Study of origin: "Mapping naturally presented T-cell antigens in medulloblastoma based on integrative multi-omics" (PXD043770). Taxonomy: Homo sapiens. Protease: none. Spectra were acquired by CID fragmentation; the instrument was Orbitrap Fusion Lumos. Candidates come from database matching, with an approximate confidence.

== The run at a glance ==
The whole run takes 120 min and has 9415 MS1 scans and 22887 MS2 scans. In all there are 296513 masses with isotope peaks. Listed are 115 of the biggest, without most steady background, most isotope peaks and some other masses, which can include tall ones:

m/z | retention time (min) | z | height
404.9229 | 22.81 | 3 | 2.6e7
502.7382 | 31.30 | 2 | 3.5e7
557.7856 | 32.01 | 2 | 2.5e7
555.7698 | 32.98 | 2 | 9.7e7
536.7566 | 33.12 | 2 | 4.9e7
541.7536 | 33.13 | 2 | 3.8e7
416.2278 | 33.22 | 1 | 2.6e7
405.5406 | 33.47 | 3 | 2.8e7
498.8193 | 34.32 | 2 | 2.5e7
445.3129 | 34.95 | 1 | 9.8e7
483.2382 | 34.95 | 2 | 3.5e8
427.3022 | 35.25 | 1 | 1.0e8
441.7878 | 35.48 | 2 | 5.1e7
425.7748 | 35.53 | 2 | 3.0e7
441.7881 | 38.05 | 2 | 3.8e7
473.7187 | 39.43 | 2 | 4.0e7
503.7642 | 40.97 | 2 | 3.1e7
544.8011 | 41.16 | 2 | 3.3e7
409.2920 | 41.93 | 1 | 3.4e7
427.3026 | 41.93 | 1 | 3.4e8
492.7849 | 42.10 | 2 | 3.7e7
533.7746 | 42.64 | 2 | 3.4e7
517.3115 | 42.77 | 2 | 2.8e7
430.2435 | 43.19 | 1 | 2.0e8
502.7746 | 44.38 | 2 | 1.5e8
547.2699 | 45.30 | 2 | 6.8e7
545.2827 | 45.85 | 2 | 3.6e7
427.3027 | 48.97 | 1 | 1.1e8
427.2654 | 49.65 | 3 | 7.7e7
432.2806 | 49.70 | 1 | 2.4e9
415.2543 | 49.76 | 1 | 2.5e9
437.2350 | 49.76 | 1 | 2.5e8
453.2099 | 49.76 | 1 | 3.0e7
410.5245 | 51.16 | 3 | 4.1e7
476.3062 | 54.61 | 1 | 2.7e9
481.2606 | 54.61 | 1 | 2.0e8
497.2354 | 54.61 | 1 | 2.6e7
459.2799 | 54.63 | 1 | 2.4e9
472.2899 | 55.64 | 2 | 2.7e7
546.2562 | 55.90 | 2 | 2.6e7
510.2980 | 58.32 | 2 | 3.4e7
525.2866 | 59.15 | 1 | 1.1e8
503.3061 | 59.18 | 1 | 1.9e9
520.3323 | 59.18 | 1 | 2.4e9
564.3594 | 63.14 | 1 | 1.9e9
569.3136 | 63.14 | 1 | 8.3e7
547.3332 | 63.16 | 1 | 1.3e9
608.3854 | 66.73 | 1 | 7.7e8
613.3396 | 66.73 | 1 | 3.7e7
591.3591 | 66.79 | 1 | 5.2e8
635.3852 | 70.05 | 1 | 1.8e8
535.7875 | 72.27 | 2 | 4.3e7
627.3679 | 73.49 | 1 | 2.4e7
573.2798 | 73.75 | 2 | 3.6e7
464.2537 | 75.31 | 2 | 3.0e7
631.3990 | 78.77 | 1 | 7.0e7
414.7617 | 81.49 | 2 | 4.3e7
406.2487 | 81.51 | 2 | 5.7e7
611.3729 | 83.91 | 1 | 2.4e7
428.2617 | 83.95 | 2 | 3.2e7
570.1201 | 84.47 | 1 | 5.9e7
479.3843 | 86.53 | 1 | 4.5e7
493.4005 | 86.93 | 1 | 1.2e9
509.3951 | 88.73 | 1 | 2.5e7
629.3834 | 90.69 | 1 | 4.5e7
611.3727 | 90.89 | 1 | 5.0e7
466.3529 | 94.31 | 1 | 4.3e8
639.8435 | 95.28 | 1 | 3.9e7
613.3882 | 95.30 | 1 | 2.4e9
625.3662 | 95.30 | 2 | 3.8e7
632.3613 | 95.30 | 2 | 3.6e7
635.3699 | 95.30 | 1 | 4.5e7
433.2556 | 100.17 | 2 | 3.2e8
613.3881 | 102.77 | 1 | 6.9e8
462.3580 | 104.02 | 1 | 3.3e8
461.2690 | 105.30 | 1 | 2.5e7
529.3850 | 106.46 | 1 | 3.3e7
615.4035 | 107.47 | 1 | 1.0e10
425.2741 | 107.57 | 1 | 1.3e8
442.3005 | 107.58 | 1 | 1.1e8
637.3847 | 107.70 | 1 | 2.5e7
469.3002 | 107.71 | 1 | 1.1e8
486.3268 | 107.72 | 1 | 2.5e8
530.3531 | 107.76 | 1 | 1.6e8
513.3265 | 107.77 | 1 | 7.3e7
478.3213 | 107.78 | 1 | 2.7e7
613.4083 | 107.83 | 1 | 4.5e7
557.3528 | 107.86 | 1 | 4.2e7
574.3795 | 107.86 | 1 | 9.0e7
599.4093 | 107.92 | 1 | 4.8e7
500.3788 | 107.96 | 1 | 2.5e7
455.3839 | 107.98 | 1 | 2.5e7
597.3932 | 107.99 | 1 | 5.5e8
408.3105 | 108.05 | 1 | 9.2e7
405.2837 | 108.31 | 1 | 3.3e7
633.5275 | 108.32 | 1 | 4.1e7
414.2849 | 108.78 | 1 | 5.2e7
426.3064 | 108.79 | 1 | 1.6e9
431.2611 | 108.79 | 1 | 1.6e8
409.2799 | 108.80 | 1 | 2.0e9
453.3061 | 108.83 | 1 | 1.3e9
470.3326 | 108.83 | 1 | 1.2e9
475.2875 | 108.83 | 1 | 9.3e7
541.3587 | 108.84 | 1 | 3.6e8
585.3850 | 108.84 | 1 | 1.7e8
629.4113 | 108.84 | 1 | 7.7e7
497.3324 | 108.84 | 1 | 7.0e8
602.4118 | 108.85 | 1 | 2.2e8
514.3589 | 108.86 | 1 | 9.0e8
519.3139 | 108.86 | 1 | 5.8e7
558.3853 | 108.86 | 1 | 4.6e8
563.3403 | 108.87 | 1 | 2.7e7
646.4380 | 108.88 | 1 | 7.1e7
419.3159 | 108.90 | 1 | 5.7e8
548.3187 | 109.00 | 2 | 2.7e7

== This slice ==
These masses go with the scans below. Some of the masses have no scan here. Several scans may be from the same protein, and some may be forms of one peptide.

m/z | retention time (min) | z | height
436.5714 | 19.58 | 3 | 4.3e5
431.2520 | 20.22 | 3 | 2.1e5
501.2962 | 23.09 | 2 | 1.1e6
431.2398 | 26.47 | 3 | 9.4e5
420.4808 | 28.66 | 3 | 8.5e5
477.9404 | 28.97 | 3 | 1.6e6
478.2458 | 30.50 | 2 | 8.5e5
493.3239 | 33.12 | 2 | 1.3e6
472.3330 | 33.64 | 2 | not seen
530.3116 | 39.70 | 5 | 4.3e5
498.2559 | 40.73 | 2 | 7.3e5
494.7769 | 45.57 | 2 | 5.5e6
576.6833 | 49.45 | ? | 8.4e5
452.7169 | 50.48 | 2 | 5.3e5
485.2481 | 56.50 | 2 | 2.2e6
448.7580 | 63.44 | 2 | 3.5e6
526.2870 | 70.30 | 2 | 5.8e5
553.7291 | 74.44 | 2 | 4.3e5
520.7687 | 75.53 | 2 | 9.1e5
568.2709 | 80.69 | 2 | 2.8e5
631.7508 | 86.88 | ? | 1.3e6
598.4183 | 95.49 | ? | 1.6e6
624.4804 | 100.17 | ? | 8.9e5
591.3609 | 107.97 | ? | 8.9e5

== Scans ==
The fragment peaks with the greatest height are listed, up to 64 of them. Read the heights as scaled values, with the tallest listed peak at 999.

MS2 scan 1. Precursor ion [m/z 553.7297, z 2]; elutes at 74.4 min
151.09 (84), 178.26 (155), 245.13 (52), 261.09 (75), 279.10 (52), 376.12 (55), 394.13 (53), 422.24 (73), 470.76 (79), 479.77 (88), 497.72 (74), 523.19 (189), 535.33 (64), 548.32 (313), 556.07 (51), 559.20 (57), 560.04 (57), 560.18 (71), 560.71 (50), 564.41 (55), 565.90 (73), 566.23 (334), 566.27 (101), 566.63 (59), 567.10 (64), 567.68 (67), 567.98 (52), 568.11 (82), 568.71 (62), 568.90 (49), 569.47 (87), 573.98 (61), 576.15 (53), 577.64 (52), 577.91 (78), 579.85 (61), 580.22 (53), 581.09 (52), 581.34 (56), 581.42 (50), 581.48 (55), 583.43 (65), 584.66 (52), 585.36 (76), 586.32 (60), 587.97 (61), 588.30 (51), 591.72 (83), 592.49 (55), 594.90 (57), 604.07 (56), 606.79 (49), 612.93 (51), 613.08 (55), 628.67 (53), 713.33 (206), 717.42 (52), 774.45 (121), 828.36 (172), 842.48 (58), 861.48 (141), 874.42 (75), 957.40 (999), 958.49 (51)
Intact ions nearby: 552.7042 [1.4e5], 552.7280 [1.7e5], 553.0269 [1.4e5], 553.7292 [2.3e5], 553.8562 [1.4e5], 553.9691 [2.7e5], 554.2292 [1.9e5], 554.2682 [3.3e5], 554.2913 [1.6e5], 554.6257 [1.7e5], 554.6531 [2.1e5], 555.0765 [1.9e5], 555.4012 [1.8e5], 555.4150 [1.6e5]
Peak assignments: y2 +EM (279.10) | y3 +D (394.13) | b2 +FP (245.13) | b6 (713.33) | b7 +D (828.36) | b8 +E (957.40) | y2-18 (261.09) | y3-18 (376.12) | y4-18 (523.19)
Candidate: FPASYFDEM
Confidence: high
Alternative assignments: none found

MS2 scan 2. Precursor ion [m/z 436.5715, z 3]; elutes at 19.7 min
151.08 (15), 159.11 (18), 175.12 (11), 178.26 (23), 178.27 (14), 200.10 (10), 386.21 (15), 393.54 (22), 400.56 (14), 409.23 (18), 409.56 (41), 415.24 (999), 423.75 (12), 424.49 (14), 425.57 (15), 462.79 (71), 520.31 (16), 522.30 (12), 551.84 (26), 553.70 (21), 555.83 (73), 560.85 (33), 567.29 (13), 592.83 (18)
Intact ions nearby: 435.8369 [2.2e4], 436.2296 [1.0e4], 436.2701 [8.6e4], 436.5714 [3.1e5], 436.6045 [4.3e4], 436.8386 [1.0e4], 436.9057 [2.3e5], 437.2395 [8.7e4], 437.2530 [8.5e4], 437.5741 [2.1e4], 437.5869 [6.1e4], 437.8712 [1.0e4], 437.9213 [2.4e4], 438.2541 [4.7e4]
Peak assignments: y1 +R (175.12) | y4 +FVT (522.30) | b3 +RTQ (386.21) | b9^2 (567.29) | precursor-64^3 (415.24)
Candidate: RTQPM[Oxidation]RFVTR
Confidence: fairly high
Alternative assignments: none found

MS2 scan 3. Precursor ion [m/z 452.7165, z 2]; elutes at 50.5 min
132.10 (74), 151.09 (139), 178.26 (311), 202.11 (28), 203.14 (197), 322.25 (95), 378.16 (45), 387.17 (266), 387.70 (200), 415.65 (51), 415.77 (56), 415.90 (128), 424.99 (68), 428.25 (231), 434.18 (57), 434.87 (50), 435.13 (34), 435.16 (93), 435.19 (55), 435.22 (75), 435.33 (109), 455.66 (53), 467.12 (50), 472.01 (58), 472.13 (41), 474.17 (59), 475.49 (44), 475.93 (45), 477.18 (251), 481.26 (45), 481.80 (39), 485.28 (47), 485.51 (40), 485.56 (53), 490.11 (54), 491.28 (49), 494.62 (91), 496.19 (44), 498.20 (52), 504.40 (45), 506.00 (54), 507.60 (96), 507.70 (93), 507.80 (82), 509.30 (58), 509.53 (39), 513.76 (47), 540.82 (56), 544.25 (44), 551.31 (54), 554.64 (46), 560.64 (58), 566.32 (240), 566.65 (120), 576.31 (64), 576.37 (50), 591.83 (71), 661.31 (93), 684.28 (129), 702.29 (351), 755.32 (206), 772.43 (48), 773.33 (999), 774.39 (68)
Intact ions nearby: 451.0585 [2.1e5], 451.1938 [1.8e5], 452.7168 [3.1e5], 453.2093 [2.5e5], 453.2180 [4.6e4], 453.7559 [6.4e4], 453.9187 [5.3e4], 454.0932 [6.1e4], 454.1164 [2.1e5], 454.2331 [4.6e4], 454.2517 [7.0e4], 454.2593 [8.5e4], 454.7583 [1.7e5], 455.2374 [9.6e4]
Peak assignments: y1 +L (132.10) | y2 +A (203.14) | y5 +PGA (428.25) | b4 (477.18) | b7 +PGA (702.29) | b8 +A (773.33) | b7-18 (684.28) | b8-18 (755.32) | int. MTPG (387.17)
Candidate: M[Oxidation]PMTPGAAL
Confidence: medium
Alternative assignments: MPM[Oxidation]TPGAAL [very low]

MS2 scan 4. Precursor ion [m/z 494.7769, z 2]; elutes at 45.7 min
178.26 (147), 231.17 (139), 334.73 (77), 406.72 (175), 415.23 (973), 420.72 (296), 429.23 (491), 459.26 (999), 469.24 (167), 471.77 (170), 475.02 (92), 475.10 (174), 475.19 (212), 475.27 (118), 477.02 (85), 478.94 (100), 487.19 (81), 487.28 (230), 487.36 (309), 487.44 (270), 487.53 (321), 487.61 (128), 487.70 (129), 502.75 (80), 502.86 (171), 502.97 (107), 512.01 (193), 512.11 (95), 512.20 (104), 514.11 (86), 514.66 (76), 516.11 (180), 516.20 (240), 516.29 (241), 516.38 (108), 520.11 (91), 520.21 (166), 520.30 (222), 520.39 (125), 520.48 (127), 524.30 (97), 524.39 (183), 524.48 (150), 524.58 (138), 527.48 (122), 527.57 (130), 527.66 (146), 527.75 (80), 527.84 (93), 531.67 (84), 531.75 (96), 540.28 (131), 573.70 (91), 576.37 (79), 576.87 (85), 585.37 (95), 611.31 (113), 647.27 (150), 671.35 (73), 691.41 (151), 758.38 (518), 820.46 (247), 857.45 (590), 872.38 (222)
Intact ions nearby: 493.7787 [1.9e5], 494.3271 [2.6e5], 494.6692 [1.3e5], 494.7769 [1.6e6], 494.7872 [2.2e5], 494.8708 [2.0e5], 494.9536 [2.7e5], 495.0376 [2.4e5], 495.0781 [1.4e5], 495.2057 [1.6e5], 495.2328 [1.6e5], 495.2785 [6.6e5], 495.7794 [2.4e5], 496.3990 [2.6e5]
Peak assignments: y2 +VL (231.17) | y6 (691.41) | y7 +E (820.46) | y8^2 +P (459.26) | b5 (540.28) | b6 +A (611.31) | b7 +F (758.38) | b8 +V (857.45) | b8^2 (429.23) | b8-17^2 (420.72) | int. PENK (469.24)
Candidate: APENKAFVL
Confidence: high
Alternative assignments: none found

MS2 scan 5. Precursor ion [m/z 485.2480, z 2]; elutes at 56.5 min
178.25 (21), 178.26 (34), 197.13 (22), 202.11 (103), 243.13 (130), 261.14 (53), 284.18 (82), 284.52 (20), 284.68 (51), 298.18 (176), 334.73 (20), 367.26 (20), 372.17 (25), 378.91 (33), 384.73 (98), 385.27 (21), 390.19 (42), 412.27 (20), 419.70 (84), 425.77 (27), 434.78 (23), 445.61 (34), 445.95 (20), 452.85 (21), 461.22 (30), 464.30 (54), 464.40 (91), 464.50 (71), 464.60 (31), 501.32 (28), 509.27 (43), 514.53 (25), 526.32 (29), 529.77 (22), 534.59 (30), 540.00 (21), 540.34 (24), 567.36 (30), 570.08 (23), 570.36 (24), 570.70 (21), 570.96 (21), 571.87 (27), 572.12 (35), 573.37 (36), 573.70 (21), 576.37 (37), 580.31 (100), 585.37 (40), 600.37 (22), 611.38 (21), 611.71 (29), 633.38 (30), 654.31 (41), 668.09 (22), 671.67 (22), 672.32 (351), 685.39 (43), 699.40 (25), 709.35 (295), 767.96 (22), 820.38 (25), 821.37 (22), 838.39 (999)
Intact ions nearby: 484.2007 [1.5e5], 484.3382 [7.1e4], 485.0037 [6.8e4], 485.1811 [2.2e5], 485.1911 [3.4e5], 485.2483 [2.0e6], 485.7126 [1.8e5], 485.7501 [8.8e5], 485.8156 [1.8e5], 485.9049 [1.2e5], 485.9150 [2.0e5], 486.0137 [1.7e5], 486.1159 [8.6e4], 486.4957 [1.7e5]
Peak assignments: y2 +EL (261.14) | y3 +E (390.19) | y4 +A (461.22) | y6 +PN (672.32) | b3 +SPI (298.18) | b5 +PN (509.27) | b6 +A (580.31) | b7 +E (709.35) | b8 +E (838.39) | y2-18 (243.13) | y3-18 (372.17) | y6-18 (654.31) | b8-18 (820.38) | b8-17 (821.37)
Candidate: SPIPNAEEL
Confidence: high
Alternative assignments: none found

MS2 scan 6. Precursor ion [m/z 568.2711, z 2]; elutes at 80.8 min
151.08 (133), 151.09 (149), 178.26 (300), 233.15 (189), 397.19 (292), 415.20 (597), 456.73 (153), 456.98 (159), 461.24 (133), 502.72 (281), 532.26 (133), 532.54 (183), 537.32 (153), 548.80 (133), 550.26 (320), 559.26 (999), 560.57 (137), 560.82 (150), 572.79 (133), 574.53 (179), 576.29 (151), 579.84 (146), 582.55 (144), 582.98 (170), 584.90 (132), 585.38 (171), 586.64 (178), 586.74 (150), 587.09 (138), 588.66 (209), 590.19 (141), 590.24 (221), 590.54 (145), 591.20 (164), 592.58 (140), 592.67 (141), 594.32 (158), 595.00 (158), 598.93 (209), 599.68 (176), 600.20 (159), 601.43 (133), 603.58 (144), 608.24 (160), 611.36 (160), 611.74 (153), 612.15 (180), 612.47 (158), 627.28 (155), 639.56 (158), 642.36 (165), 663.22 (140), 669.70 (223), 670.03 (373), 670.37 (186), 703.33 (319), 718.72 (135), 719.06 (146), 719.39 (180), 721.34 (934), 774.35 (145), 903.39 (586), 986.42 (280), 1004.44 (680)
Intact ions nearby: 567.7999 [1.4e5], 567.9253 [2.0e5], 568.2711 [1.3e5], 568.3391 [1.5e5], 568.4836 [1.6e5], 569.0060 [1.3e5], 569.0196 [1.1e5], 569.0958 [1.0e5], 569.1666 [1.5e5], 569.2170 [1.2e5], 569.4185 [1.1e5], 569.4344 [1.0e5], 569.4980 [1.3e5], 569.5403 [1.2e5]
Peak assignments: y2 +TL (233.15) | y6 (721.34) | b4 (415.20) | b6 +PD (627.28) | b7 +F (774.35) | b8 +E (903.39) | b9 +T (1004.44) | y6-18 (703.33) | b4-18 (397.19) | b9-18 (986.42) | precursor-18^2 (559.26) | int. PDFET (590.24)
Candidate: MPSVPDFETL
Confidence: high
Alternative assignments: none found

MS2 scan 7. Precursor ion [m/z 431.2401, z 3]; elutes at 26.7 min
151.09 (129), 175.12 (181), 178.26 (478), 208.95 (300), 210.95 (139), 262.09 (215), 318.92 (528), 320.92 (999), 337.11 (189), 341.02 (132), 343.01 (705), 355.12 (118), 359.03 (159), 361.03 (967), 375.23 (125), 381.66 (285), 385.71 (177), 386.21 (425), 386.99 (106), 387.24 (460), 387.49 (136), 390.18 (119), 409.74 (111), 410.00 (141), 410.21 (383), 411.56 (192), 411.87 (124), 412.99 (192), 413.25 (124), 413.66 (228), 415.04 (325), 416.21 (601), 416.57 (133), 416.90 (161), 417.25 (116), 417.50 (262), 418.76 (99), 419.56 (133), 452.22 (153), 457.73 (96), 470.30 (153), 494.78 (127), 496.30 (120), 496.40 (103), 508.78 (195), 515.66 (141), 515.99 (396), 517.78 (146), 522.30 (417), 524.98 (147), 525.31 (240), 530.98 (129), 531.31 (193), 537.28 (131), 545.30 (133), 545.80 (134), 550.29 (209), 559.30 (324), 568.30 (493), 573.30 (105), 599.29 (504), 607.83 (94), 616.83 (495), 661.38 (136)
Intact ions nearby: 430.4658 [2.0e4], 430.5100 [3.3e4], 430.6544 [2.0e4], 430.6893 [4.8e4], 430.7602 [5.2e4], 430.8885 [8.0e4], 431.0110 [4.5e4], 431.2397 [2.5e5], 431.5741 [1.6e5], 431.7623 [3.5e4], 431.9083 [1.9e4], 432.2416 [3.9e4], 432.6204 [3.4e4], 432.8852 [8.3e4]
Relative to scan 2, this peptide measures about 15.99 Da lighter. Recurring here: that scan's b3, y1 and y4. Shifted by that mass, divided by the ion's charge: scan 2's b9^2 to 559.30.
Peak assignments: y1 +R (175.12) | y3 +VT (375.23) | y4 +F (522.30) | y8^2 (517.78) | y9^2 +T (568.30) | b3 +RTQ (386.21) | b6^2 +PMR (385.71) | b8^2 +FV (508.78) | b9^2 +T (559.30) | y5-17 (661.38) | b9-18^2 (550.29)
Candidate: RTQPMRFVTR
Confidence: high
Alternative assignments: none found

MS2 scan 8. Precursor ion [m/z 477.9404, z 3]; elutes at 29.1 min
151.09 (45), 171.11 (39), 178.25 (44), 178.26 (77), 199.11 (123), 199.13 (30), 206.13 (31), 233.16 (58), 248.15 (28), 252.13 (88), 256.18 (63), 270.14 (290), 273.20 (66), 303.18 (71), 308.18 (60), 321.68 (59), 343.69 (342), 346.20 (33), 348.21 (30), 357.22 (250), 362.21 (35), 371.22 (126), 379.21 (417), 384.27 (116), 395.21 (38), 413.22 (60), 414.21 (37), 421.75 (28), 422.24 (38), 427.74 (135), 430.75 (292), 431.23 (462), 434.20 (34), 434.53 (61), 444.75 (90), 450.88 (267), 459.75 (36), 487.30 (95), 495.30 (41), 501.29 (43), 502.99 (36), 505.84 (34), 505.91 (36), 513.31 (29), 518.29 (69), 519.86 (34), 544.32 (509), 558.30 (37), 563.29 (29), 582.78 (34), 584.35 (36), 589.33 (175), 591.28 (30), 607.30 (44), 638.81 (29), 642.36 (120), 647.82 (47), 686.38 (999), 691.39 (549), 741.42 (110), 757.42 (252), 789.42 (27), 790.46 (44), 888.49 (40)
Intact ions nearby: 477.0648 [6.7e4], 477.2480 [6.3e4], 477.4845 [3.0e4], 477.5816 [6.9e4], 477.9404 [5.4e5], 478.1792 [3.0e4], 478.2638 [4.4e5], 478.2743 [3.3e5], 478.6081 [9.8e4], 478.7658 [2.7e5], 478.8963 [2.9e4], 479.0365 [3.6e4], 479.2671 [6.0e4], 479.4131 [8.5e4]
Peak assignments: y2 +QR (303.18) | y3 +Q (431.23) | y4 +I (544.32) | y5 +F (691.39) | y5^2 (346.20) | y6 +V (790.46) | b2 +RV (256.18) | b3 +K (384.27) | b4 +E (513.31) | b5 +E (642.36) | b5^2 (321.68) | b6 +V (741.42) | b6^2 (371.22) | b7 +F (888.49) | b7^2 (444.75) | b8^2 +I (501.29) | y3-18 (413.22) | y3-17 (414.21) | b4-18 (495.30) | b4-18^2 (248.15) | b6-18^2 (362.21)
Candidate: RVKEEVFIQQR
Confidence: high
Alternative assignments: none found

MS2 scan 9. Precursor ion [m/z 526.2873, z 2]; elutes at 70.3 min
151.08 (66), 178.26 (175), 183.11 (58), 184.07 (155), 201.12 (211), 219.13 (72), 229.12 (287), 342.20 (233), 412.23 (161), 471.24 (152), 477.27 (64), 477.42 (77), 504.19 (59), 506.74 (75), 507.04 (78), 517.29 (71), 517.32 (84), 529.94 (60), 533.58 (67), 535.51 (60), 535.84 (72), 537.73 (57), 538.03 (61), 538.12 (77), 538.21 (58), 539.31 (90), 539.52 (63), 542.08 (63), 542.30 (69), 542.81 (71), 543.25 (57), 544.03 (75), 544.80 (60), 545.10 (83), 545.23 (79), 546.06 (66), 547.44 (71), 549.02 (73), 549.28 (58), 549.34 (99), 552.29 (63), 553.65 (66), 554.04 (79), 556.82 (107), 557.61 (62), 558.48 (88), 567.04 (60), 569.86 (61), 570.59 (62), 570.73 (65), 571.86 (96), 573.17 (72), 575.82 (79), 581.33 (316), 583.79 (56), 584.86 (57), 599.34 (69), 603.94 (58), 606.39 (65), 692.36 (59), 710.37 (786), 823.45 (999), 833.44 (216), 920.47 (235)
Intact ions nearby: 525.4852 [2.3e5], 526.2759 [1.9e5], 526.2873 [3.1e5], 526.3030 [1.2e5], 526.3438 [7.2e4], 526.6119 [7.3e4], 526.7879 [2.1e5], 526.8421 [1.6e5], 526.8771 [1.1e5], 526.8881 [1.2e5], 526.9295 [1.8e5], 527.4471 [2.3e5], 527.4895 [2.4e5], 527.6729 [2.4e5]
Peak assignments: y2 +SL (219.13) | y5 +KSF (581.33) | y6 +E (710.37) | y7 +L (823.45) | y7^2 (412.23) | b2 +DL (229.12) | b3 +L (342.20) | b4 +E (471.24) | b5 +K (599.34) | b7 +SF (833.44) | b8 +S (920.47) | y6-18 (692.36) | a2 (201.12)
Candidate: DLLEKSFSL
Confidence: high
Alternative assignments: none found

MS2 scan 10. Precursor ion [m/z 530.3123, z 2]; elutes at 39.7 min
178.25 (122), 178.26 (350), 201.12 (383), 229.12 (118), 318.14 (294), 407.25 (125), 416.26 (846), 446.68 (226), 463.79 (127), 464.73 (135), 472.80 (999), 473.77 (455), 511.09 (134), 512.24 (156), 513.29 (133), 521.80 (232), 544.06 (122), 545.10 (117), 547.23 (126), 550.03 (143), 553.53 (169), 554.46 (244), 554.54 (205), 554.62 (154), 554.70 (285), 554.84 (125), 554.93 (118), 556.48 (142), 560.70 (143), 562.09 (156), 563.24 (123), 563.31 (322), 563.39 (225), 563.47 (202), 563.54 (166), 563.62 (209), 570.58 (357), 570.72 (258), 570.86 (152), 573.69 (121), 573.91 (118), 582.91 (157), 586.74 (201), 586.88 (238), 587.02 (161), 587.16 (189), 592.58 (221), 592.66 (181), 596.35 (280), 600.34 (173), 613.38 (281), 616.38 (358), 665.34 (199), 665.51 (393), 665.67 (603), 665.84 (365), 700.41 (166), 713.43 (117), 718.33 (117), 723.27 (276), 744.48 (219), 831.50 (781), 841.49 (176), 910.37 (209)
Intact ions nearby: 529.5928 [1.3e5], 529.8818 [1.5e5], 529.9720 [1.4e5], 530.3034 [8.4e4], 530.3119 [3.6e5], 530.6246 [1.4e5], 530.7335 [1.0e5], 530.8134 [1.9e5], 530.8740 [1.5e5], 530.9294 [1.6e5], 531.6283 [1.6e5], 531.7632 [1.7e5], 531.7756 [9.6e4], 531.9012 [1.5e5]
Peak assignments: y5 (616.38) | y6 +K (744.48) | y7 +S (831.50) | y7^2 (416.26) | y8^2 +I (472.80) | b2 +DI (229.12) | b5 +SKR (600.34) | b6 +I (713.43) | b7 +Q (841.49) | y7-18^2 (407.25) | y8-18^2 (463.79) | a2 (201.12) | precursor-17^2 (521.80)
Candidate: DISKRIQSL
Confidence: high
Alternative assignments: none found

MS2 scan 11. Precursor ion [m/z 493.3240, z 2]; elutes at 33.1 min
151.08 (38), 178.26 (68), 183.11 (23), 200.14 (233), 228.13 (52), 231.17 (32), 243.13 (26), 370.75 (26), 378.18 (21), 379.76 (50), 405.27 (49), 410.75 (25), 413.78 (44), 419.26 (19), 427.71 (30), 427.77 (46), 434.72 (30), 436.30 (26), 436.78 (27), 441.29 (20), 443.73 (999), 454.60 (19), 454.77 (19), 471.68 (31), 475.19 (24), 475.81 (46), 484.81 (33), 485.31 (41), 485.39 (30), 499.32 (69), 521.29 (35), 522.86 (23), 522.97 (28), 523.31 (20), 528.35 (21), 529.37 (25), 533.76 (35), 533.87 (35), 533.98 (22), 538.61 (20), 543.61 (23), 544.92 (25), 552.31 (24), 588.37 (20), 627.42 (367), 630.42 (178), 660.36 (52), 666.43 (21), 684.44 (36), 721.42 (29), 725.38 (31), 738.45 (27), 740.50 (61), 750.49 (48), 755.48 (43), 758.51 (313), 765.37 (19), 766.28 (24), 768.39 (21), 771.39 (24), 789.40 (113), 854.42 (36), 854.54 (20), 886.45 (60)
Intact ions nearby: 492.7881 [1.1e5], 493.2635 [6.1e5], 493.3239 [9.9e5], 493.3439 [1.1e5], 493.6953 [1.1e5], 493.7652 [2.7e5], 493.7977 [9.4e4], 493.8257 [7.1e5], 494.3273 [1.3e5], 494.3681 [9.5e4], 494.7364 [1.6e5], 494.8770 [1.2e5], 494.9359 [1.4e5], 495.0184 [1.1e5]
Peak assignments: y2 +VL (231.17) | y5 +KVA (529.37) | y6 +T (630.42) | y7 +K (758.51) | y7^2 (379.76) | y8^2 +I (436.30) | b2 +NI (228.13) | b6 (684.44) | b7 +A (755.48) | b8 +V (854.54) | b8^2 (427.77) | y7-18 (740.50) | y7-18^2 (370.75) | b6-18 (666.43) | b7-17 (738.45) | b8-17^2 (419.26) | a2 (200.14) | precursor-17^2 (484.81)
Candidate: NIKTKVAVL
Confidence: high
Alternative assignments: none found
Probably co-isolated: VPEEKAAEL, charge 2, m/z 493.26; its peaks: y6 (660.36) | b7 (725.38) | y7 (789.40) | b8 (854.42) | y8 (886.45)

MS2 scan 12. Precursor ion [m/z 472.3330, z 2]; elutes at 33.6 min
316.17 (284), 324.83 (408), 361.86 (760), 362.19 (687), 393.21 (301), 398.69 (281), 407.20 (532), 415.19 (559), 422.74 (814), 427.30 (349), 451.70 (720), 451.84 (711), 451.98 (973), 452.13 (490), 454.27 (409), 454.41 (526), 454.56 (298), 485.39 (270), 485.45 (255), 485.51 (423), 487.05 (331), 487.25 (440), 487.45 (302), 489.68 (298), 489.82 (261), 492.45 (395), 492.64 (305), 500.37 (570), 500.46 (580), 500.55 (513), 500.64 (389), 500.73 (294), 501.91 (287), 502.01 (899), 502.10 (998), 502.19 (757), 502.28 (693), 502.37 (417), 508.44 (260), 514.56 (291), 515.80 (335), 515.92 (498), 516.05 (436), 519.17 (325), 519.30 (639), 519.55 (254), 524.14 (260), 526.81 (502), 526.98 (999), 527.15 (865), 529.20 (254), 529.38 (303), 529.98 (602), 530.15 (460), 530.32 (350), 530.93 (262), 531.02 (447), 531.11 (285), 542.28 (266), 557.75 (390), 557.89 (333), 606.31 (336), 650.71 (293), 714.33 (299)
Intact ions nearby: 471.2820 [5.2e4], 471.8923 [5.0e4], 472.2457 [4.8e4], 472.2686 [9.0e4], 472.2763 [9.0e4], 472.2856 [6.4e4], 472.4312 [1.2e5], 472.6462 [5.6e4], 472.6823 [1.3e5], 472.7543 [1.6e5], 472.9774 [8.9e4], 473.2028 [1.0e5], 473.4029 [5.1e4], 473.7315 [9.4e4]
Peak assignments: -
Candidate: unassigned

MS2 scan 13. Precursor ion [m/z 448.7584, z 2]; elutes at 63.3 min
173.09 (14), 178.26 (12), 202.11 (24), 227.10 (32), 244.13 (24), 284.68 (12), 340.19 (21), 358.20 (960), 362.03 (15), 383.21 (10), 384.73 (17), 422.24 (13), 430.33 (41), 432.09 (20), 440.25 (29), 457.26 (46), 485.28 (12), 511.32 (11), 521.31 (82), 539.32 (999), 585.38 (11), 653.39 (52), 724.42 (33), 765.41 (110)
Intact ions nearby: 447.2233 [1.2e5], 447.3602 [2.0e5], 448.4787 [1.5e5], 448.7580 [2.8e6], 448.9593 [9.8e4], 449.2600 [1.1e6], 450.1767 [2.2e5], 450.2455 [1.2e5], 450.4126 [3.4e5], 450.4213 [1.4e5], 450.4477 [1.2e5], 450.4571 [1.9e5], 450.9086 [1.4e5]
Peak assignments: y3 +PEL (358.20) | y4 +V (457.26) | y6 +PV (653.39) | y7 +A (724.42) | b2 +TA (173.09) | b3 +A (244.13) | b5 +PV (440.25) | b6 +V (539.32) | b8 +PE (765.41) | y3-18 (340.19) | b5-18 (422.24) | b6-18 (521.31) | a6 (511.32) | int. PE (227.10)
Candidate: TAAPVVPEL
Confidence: high
Alternative assignments: none found

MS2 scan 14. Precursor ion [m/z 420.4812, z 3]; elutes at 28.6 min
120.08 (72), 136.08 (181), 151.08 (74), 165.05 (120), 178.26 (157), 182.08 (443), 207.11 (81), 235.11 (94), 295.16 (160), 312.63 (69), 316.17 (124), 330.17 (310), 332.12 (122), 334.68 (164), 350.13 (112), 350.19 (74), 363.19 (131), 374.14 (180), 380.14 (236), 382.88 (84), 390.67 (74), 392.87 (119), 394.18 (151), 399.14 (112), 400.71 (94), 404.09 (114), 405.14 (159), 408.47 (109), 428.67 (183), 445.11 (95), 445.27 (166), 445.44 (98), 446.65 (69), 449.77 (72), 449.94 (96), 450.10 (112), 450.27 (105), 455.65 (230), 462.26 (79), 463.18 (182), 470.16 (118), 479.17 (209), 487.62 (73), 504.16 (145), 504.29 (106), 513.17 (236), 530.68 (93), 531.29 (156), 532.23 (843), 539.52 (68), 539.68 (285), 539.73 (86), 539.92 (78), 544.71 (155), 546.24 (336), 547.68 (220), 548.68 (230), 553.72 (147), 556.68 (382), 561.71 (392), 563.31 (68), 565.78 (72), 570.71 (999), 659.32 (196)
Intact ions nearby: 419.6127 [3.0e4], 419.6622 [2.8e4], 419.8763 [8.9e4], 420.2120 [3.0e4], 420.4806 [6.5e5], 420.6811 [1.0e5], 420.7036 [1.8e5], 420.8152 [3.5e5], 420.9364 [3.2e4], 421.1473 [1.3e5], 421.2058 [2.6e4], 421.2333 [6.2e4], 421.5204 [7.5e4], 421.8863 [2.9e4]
Peak assignments: y7^2 (455.65) | y8^2 +D (513.17) | y9^2 +S (556.68) | b2 +FS (235.11) | b3 +D (350.13) | b5^2 +HH (312.63) | y7-18^2 (446.65) | y8-18^2 (504.16) | y9-18^2 (547.68) | b3-18 (332.12) | b8-18^2 (479.17) | a2 (207.11) | imm(F) (120.08) | imm(Y) (136.08)
Candidate: FSDHHTM[Oxidation]CYC
Confidence: fairly high
Alternative assignments: none found

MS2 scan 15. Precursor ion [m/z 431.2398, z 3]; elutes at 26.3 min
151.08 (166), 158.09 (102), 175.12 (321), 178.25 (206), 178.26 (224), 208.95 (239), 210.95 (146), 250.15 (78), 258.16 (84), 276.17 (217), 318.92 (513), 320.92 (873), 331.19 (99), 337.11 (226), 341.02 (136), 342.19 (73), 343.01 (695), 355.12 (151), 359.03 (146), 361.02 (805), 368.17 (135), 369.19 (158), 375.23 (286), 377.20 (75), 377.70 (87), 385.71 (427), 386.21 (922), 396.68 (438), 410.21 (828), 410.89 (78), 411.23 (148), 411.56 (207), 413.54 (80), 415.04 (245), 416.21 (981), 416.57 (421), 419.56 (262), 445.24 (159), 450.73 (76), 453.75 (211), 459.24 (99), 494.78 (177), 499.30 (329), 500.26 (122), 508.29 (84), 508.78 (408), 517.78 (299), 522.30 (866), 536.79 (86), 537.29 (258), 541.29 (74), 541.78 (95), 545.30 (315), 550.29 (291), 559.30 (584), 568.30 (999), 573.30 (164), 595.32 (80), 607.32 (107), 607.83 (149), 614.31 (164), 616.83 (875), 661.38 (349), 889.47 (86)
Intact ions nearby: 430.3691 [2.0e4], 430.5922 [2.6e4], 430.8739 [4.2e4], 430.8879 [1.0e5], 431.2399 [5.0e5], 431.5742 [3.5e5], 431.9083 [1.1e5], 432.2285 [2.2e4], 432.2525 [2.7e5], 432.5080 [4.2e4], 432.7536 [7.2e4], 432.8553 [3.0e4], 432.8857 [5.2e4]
Same precursor as scan 7 and at about the same time. Shared peaks include scan 7's b6^2, b8^2, b9^2, y1, y3, y4, y8^2 and y9^2.
Peak assignments: y1 +R (175.12) | y2 +T (276.17) | y3 +V (375.23) | y4 +F (522.30) | y7^2 +PMR (453.75) | y8^2 +Q (517.78) | y9^2 +T (568.30) | b2 +RT (258.16) | b3 +Q (386.21) | b5 +PM (614.31) | b6^2 +R (385.71) | b7^2 +F (459.24) | b8^2 +V (508.78) | b9^2 +T (559.30) | y1-17 (158.09) | y5-17 (661.38) | y5-17^2 (331.19) | y7-17 (889.47) | y7-17^2 (445.24) | b3-17 (369.19) | b6-17^2 (377.20) | b7-17^2 (450.73) | b8-17^2 (500.26) | b9-18^2 (550.29)
Candidate: RTQPMRFVTR
Confidence: high
Alternative assignments: none found

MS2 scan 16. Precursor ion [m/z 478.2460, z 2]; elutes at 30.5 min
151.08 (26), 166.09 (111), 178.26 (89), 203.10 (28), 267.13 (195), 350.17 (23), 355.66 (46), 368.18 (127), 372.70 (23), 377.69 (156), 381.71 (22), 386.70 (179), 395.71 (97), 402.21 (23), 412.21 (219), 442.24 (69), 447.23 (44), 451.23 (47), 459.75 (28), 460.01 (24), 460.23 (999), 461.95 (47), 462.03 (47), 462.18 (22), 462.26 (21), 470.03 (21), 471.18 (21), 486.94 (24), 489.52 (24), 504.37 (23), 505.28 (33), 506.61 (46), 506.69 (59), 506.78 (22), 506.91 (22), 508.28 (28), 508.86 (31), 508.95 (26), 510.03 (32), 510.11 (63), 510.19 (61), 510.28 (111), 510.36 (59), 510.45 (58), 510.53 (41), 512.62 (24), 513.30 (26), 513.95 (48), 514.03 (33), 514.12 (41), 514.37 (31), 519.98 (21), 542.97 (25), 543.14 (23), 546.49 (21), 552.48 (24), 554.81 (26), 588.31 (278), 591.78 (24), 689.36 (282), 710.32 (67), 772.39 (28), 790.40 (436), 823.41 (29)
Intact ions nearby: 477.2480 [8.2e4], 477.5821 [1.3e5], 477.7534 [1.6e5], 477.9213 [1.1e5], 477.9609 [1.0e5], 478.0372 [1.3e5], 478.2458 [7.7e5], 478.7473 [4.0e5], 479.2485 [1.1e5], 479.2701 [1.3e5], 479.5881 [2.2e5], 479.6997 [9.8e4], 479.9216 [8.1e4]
Peak assignments: y1 +F (166.09) | y2 +T (267.13) | y3 +T (368.18) | b4 (402.21) | b6 +SV (588.31) | b7 +T (689.36) | b8 +T (790.40) | b8^2 (395.71) | y3-18 (350.17) | b8-18 (772.39) | b8-18^2 (386.70)
Candidate: SRASSVTTF
Confidence: high
Alternative assignments: none found

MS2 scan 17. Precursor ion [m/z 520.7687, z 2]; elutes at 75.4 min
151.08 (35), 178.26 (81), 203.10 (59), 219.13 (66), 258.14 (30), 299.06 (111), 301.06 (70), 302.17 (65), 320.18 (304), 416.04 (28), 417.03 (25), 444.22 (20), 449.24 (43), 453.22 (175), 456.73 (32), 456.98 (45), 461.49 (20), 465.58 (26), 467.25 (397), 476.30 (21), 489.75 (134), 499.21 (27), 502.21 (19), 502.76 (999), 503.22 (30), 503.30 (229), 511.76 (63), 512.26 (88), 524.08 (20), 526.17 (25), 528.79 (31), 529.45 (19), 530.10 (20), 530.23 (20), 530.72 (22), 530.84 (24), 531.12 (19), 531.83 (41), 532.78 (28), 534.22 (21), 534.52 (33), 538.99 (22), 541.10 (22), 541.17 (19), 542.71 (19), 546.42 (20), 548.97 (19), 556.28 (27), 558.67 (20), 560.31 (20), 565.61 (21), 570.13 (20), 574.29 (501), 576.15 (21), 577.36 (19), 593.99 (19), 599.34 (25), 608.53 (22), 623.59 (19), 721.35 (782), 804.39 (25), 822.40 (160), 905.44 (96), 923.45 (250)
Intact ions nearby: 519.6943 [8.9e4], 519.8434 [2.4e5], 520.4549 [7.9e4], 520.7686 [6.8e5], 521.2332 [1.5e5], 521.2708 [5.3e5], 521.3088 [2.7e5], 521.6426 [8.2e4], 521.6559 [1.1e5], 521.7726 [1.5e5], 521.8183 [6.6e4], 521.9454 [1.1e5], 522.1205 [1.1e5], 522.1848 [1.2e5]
Peak assignments: y2 +TV (219.13) | y3 +T (320.18) | y4 +F (467.25) | b5 (574.29) | b6 +F (721.35) | b7 +T (822.40) | b8 +T (923.45) | y3-18 (302.17) | y4-18 (449.24) | b5-18 (556.28) | b7-18 (804.39) | b8-18 (905.44) | precursor-18^2 (511.76) | int. TT (203.10)
Candidate: FPETVFTTV
Confidence: fairly high
Alternative assignments: none found

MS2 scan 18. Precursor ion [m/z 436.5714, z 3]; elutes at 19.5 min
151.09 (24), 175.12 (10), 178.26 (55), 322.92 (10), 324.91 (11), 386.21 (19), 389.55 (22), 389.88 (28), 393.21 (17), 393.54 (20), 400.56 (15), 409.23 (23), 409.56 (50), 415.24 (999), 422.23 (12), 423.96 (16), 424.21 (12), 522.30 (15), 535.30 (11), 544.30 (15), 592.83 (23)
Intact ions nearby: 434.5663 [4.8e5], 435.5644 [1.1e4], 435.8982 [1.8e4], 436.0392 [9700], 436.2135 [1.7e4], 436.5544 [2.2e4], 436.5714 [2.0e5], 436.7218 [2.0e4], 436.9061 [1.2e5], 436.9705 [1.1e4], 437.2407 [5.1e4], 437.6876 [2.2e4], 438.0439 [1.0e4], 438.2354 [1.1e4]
The same precursor as scan 2 and at about the same time. Shared peaks include scan 2's b3, y1 and y4.
Peak assignments: y1 +R (175.12) | y4 +FVT (522.30) | b3 +RTQ (386.21) | precursor-64^3 (415.24)
Candidate: RTQPM[Oxidation]RFVTR
Confidence: fairly high
Alternative assignments: none found

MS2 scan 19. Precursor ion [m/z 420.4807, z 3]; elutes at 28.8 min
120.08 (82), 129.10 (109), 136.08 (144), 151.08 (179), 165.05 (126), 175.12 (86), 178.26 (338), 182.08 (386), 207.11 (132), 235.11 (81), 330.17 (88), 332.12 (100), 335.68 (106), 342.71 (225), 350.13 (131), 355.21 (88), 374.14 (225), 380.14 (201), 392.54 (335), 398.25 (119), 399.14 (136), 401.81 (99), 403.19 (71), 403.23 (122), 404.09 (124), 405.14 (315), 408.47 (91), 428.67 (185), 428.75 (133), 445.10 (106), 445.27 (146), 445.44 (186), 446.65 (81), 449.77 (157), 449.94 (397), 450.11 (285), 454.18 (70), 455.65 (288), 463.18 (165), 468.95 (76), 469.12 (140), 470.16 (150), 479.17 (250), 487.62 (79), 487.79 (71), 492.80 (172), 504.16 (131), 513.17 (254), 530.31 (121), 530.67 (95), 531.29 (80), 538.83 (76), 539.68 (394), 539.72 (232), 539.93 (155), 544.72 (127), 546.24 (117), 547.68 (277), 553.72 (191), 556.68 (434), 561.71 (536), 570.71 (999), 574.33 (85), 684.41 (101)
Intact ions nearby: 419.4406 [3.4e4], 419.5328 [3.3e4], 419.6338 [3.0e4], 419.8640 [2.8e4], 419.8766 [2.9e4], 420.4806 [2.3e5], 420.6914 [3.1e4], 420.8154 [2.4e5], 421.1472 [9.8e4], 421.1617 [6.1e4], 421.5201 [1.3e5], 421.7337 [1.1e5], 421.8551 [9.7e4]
The same precursor as scan 14 and at about the same time. Recurring here: scan 14's b2, b3, y7^2, y8^2 and y9^2.
Peak assignments: y7^2 (455.65) | y8^2 +D (513.17) | y9^2 +S (556.68) | b2 +FS (235.11) | b3 +D (350.13) | y7-18^2 (446.65) | y8-18^2 (504.16) | y9-18^2 (547.68) | b3-18 (332.12) | b8-18^2 (479.17) | a2 (207.11) | imm(F) (120.08) | imm(Y) (136.08)
Candidate: FSDHHTM[Oxidation]CYC
Confidence: fairly high
Alternative assignments: none found

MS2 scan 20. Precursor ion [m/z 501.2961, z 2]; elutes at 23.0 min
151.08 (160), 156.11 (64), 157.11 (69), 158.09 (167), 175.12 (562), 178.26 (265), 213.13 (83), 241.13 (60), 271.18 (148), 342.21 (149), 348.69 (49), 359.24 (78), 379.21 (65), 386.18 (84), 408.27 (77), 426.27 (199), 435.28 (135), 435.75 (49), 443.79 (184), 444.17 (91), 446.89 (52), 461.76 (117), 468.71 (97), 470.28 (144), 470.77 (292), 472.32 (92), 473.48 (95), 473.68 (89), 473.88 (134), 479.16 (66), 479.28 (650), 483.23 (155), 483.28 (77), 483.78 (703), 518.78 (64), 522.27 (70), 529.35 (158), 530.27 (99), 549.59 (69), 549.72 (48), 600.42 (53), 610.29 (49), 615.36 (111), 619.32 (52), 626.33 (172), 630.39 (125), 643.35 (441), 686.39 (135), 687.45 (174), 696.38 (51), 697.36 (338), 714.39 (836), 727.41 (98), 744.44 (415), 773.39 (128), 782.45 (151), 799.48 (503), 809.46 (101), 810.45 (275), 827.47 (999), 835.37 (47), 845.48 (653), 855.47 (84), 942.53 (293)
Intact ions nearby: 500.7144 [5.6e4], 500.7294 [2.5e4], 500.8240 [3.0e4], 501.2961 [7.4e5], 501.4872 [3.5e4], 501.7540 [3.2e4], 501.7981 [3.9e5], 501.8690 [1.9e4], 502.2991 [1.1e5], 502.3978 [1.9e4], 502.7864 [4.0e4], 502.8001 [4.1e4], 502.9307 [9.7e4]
Peak assignments: y1 +R (175.12) | y3 +AL (359.24) | y4 +L (472.32) | y5 +G (529.35) | y6 +T (630.39) | y7 +N (744.44) | y8 +T (845.48) | b5 (530.27) | b6 +L (643.35) | b7 +A (714.39) | b8 +L (827.47) | y1-18 (157.11) | y1-17 (158.09) | y2-17 (271.18) | y3-17 (342.21) | y7-17 (727.41) | b2-17 (241.13) | b6-17 (626.33) | b7-18 (696.38) | b7-17 (697.36) | b7-18^2 (348.69) | b8-18 (809.46) | b8-17 (810.45) | a6 (615.36) | a7 (686.39) | a8 (799.48)
Candidate: RTNTGLALR
Confidence: high
Alternative assignments: none found

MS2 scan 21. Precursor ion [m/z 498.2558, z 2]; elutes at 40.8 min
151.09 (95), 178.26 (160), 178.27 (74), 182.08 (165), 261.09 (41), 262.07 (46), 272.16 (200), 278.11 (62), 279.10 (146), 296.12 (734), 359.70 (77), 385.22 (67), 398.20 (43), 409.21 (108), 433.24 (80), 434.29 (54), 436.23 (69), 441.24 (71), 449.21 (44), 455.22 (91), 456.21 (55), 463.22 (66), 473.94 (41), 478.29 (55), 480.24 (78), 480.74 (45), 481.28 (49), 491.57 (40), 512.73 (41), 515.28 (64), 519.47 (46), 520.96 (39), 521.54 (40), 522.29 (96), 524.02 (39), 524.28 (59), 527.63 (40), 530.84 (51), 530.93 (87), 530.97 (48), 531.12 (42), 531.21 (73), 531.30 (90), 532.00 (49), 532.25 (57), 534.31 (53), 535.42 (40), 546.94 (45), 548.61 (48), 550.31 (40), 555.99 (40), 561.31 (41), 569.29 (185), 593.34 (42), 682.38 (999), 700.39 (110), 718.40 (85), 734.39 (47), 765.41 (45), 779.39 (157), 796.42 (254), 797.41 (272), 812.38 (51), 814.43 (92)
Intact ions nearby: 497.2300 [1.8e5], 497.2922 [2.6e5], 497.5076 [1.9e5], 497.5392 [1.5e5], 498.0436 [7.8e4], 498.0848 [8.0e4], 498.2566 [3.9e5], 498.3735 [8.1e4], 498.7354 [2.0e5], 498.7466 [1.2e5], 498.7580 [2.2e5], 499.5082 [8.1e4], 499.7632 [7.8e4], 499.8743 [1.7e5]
Peak assignments: y1 +Y (182.08) | y2 +N (296.12) | y3 +I (409.21) | y4 +I (522.29) | y6 +DK (765.41) | b6 (700.39) | b7 +N (814.43) | y2-18 (278.11) | y2-17 (279.10) | b4-18 (456.21) | b5-18 (569.29) | b6-18 (682.38) | b7-18 (796.42) | b7-17 (797.41)
Candidate: ETDKIINY
Confidence: fairly high
Alternative assignments: none found

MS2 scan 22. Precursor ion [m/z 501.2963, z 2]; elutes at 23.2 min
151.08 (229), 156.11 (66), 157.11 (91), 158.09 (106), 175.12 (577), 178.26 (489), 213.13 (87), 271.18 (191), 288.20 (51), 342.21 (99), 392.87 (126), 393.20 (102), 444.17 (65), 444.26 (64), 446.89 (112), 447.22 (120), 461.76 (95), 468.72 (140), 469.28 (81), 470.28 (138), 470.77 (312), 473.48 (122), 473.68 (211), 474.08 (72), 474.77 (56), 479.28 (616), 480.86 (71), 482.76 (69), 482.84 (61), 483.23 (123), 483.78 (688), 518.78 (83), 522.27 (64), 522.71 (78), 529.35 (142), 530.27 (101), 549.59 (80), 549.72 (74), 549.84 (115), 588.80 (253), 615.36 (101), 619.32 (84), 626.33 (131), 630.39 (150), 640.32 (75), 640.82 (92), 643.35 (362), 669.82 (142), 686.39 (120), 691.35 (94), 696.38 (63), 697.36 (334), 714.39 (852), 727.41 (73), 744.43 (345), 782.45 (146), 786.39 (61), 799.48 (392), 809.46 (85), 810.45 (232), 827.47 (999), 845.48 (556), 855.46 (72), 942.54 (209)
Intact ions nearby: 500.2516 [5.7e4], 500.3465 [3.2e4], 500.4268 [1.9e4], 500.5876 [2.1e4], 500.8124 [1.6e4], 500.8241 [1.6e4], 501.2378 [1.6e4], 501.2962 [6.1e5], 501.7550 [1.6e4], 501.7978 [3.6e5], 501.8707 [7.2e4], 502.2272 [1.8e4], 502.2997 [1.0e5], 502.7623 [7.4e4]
The same precursor as scan 20 and at about the same time. Recurring here: scan 20's b6, b7, b8, y1, y5, y6, y7 and y8.
Peak assignments: y1 +R (175.12) | y2 +L (288.20) | y5 +GLA (529.35) | y6 +T (630.39) | y7 +N (744.43) | y8 +T (845.48) | b5 (530.27) | b6 +L (643.35) | b7 +A (714.39) | b8 +L (827.47) | y1-18 (157.11) | y1-17 (158.09) | y2-17 (271.18) | y3-17 (342.21) | y7-17 (727.41) | b6-17 (626.33) | b7-18 (696.38) | b7-17 (697.36) | b8-18 (809.46) | b8-17 (810.45) | a6 (615.36) | a7 (686.39) | a8 (799.48)
Candidate: RTNTGLALR
Confidence: high
Alternative assignments: none found

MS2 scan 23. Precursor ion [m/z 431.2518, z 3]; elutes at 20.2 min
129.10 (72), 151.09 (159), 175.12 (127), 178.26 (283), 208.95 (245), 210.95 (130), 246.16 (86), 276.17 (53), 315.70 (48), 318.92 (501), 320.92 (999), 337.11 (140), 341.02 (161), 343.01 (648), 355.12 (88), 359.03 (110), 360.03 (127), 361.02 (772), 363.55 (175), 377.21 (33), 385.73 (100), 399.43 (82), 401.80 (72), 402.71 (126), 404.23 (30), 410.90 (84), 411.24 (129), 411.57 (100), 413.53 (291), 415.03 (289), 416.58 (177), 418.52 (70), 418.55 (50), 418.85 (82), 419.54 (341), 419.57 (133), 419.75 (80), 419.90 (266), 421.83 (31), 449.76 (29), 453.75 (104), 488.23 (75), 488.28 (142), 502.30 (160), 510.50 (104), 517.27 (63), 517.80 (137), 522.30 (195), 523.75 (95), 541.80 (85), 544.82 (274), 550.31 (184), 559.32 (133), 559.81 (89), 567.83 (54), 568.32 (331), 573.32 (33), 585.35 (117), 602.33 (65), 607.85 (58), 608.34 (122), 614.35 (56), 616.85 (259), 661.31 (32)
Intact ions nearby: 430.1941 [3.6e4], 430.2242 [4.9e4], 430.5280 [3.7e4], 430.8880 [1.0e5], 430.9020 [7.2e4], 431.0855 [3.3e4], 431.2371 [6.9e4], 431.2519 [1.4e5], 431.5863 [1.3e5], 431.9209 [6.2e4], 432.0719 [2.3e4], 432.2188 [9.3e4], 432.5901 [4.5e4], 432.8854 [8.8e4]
Peak assignments: y1 +R (175.12) | y2 +T (276.17) | y4 +FV (522.30) | y7^2 +PMR (453.75) | y8^2 +K (517.80) | y9^2 +T (568.32) | b5 (614.35) | b6^2 +R (385.73) | b9^2 +FVT (559.32) | y9-17^2 (559.81) | b6-17^2 (377.21) | b9-18^2 (550.31)
Candidate: RTKPMRFVTR
Confidence: fairly high
Alternative assignments: none found

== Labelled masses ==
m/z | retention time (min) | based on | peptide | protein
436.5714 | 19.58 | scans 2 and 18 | RTQPM[Oxidation]RFVTR | DAAM2
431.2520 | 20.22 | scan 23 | RTKPMRFVTR | DAAM1
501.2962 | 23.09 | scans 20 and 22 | RTNTGLALR | VWF
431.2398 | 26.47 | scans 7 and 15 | RTQPMRFVTR | DAAM2
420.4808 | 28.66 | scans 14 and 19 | FSDHHTM[Oxidation]CYC | VWF
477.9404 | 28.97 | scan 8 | RVKEEVFIQQR | VWF
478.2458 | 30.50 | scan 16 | SRASSVTTF | CRIP2
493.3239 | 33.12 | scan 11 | NIKTKVAVL | DAAM1
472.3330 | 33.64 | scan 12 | unlabelled | -
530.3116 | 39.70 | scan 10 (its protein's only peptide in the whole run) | DISKRIQSL | MIA2 (or a close relative) (rests on one peptide)
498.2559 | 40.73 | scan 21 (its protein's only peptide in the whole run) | ETDKIINY | NCOA5 (rests on one peptide)
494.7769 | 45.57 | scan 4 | APENKAFVL | VWF
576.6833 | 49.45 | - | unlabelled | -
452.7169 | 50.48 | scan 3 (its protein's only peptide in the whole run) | M[Oxidation]PMTPGAAL (uncertain) | IRS2, if the peptide is right (rests on one peptide)
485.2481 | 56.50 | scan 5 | SPIPNAEEL | DAAM2
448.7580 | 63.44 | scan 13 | TAAPVVPEL | ROCK2
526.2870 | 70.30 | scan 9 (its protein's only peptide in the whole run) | DLLEKSFSL | NELFB (rests on one peptide)
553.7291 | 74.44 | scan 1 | FPASYFDEM | VWF
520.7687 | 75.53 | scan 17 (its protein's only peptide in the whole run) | FPETVFTTV | TBX15 (or a close relative) (rests on one peptide)
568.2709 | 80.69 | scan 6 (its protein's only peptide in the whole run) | MPSVPDFETL | COPS3 (rests on one peptide)
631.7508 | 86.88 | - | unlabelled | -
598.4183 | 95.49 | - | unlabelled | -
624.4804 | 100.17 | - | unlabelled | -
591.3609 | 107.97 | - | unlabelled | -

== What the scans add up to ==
- Scans 1, 4, 8, 14, 19, 20 and 22: 5 peptides of von Willebrand factor (VWF, P04275). These scans cover residues 722-731, 1432-1440, 1575-1583, 1702-1710 and 2535-2545 of its 2813 residues.
- Scans 2, 5, 7, 15 and 18: 2 peptides of Disheveled-associated activator of morphogenesis 2 (DAAM2, Q86T65). These scans cover residues 40-48 and 138-147 of its 1068 residues.
- Scans 11 and 23: 2 peptides of Disheveled-associated activator of morphogenesis 1 (DAAM1, Q9Y4D1). These scans cover residues 142-151 and 216-224 of its 1078 residues.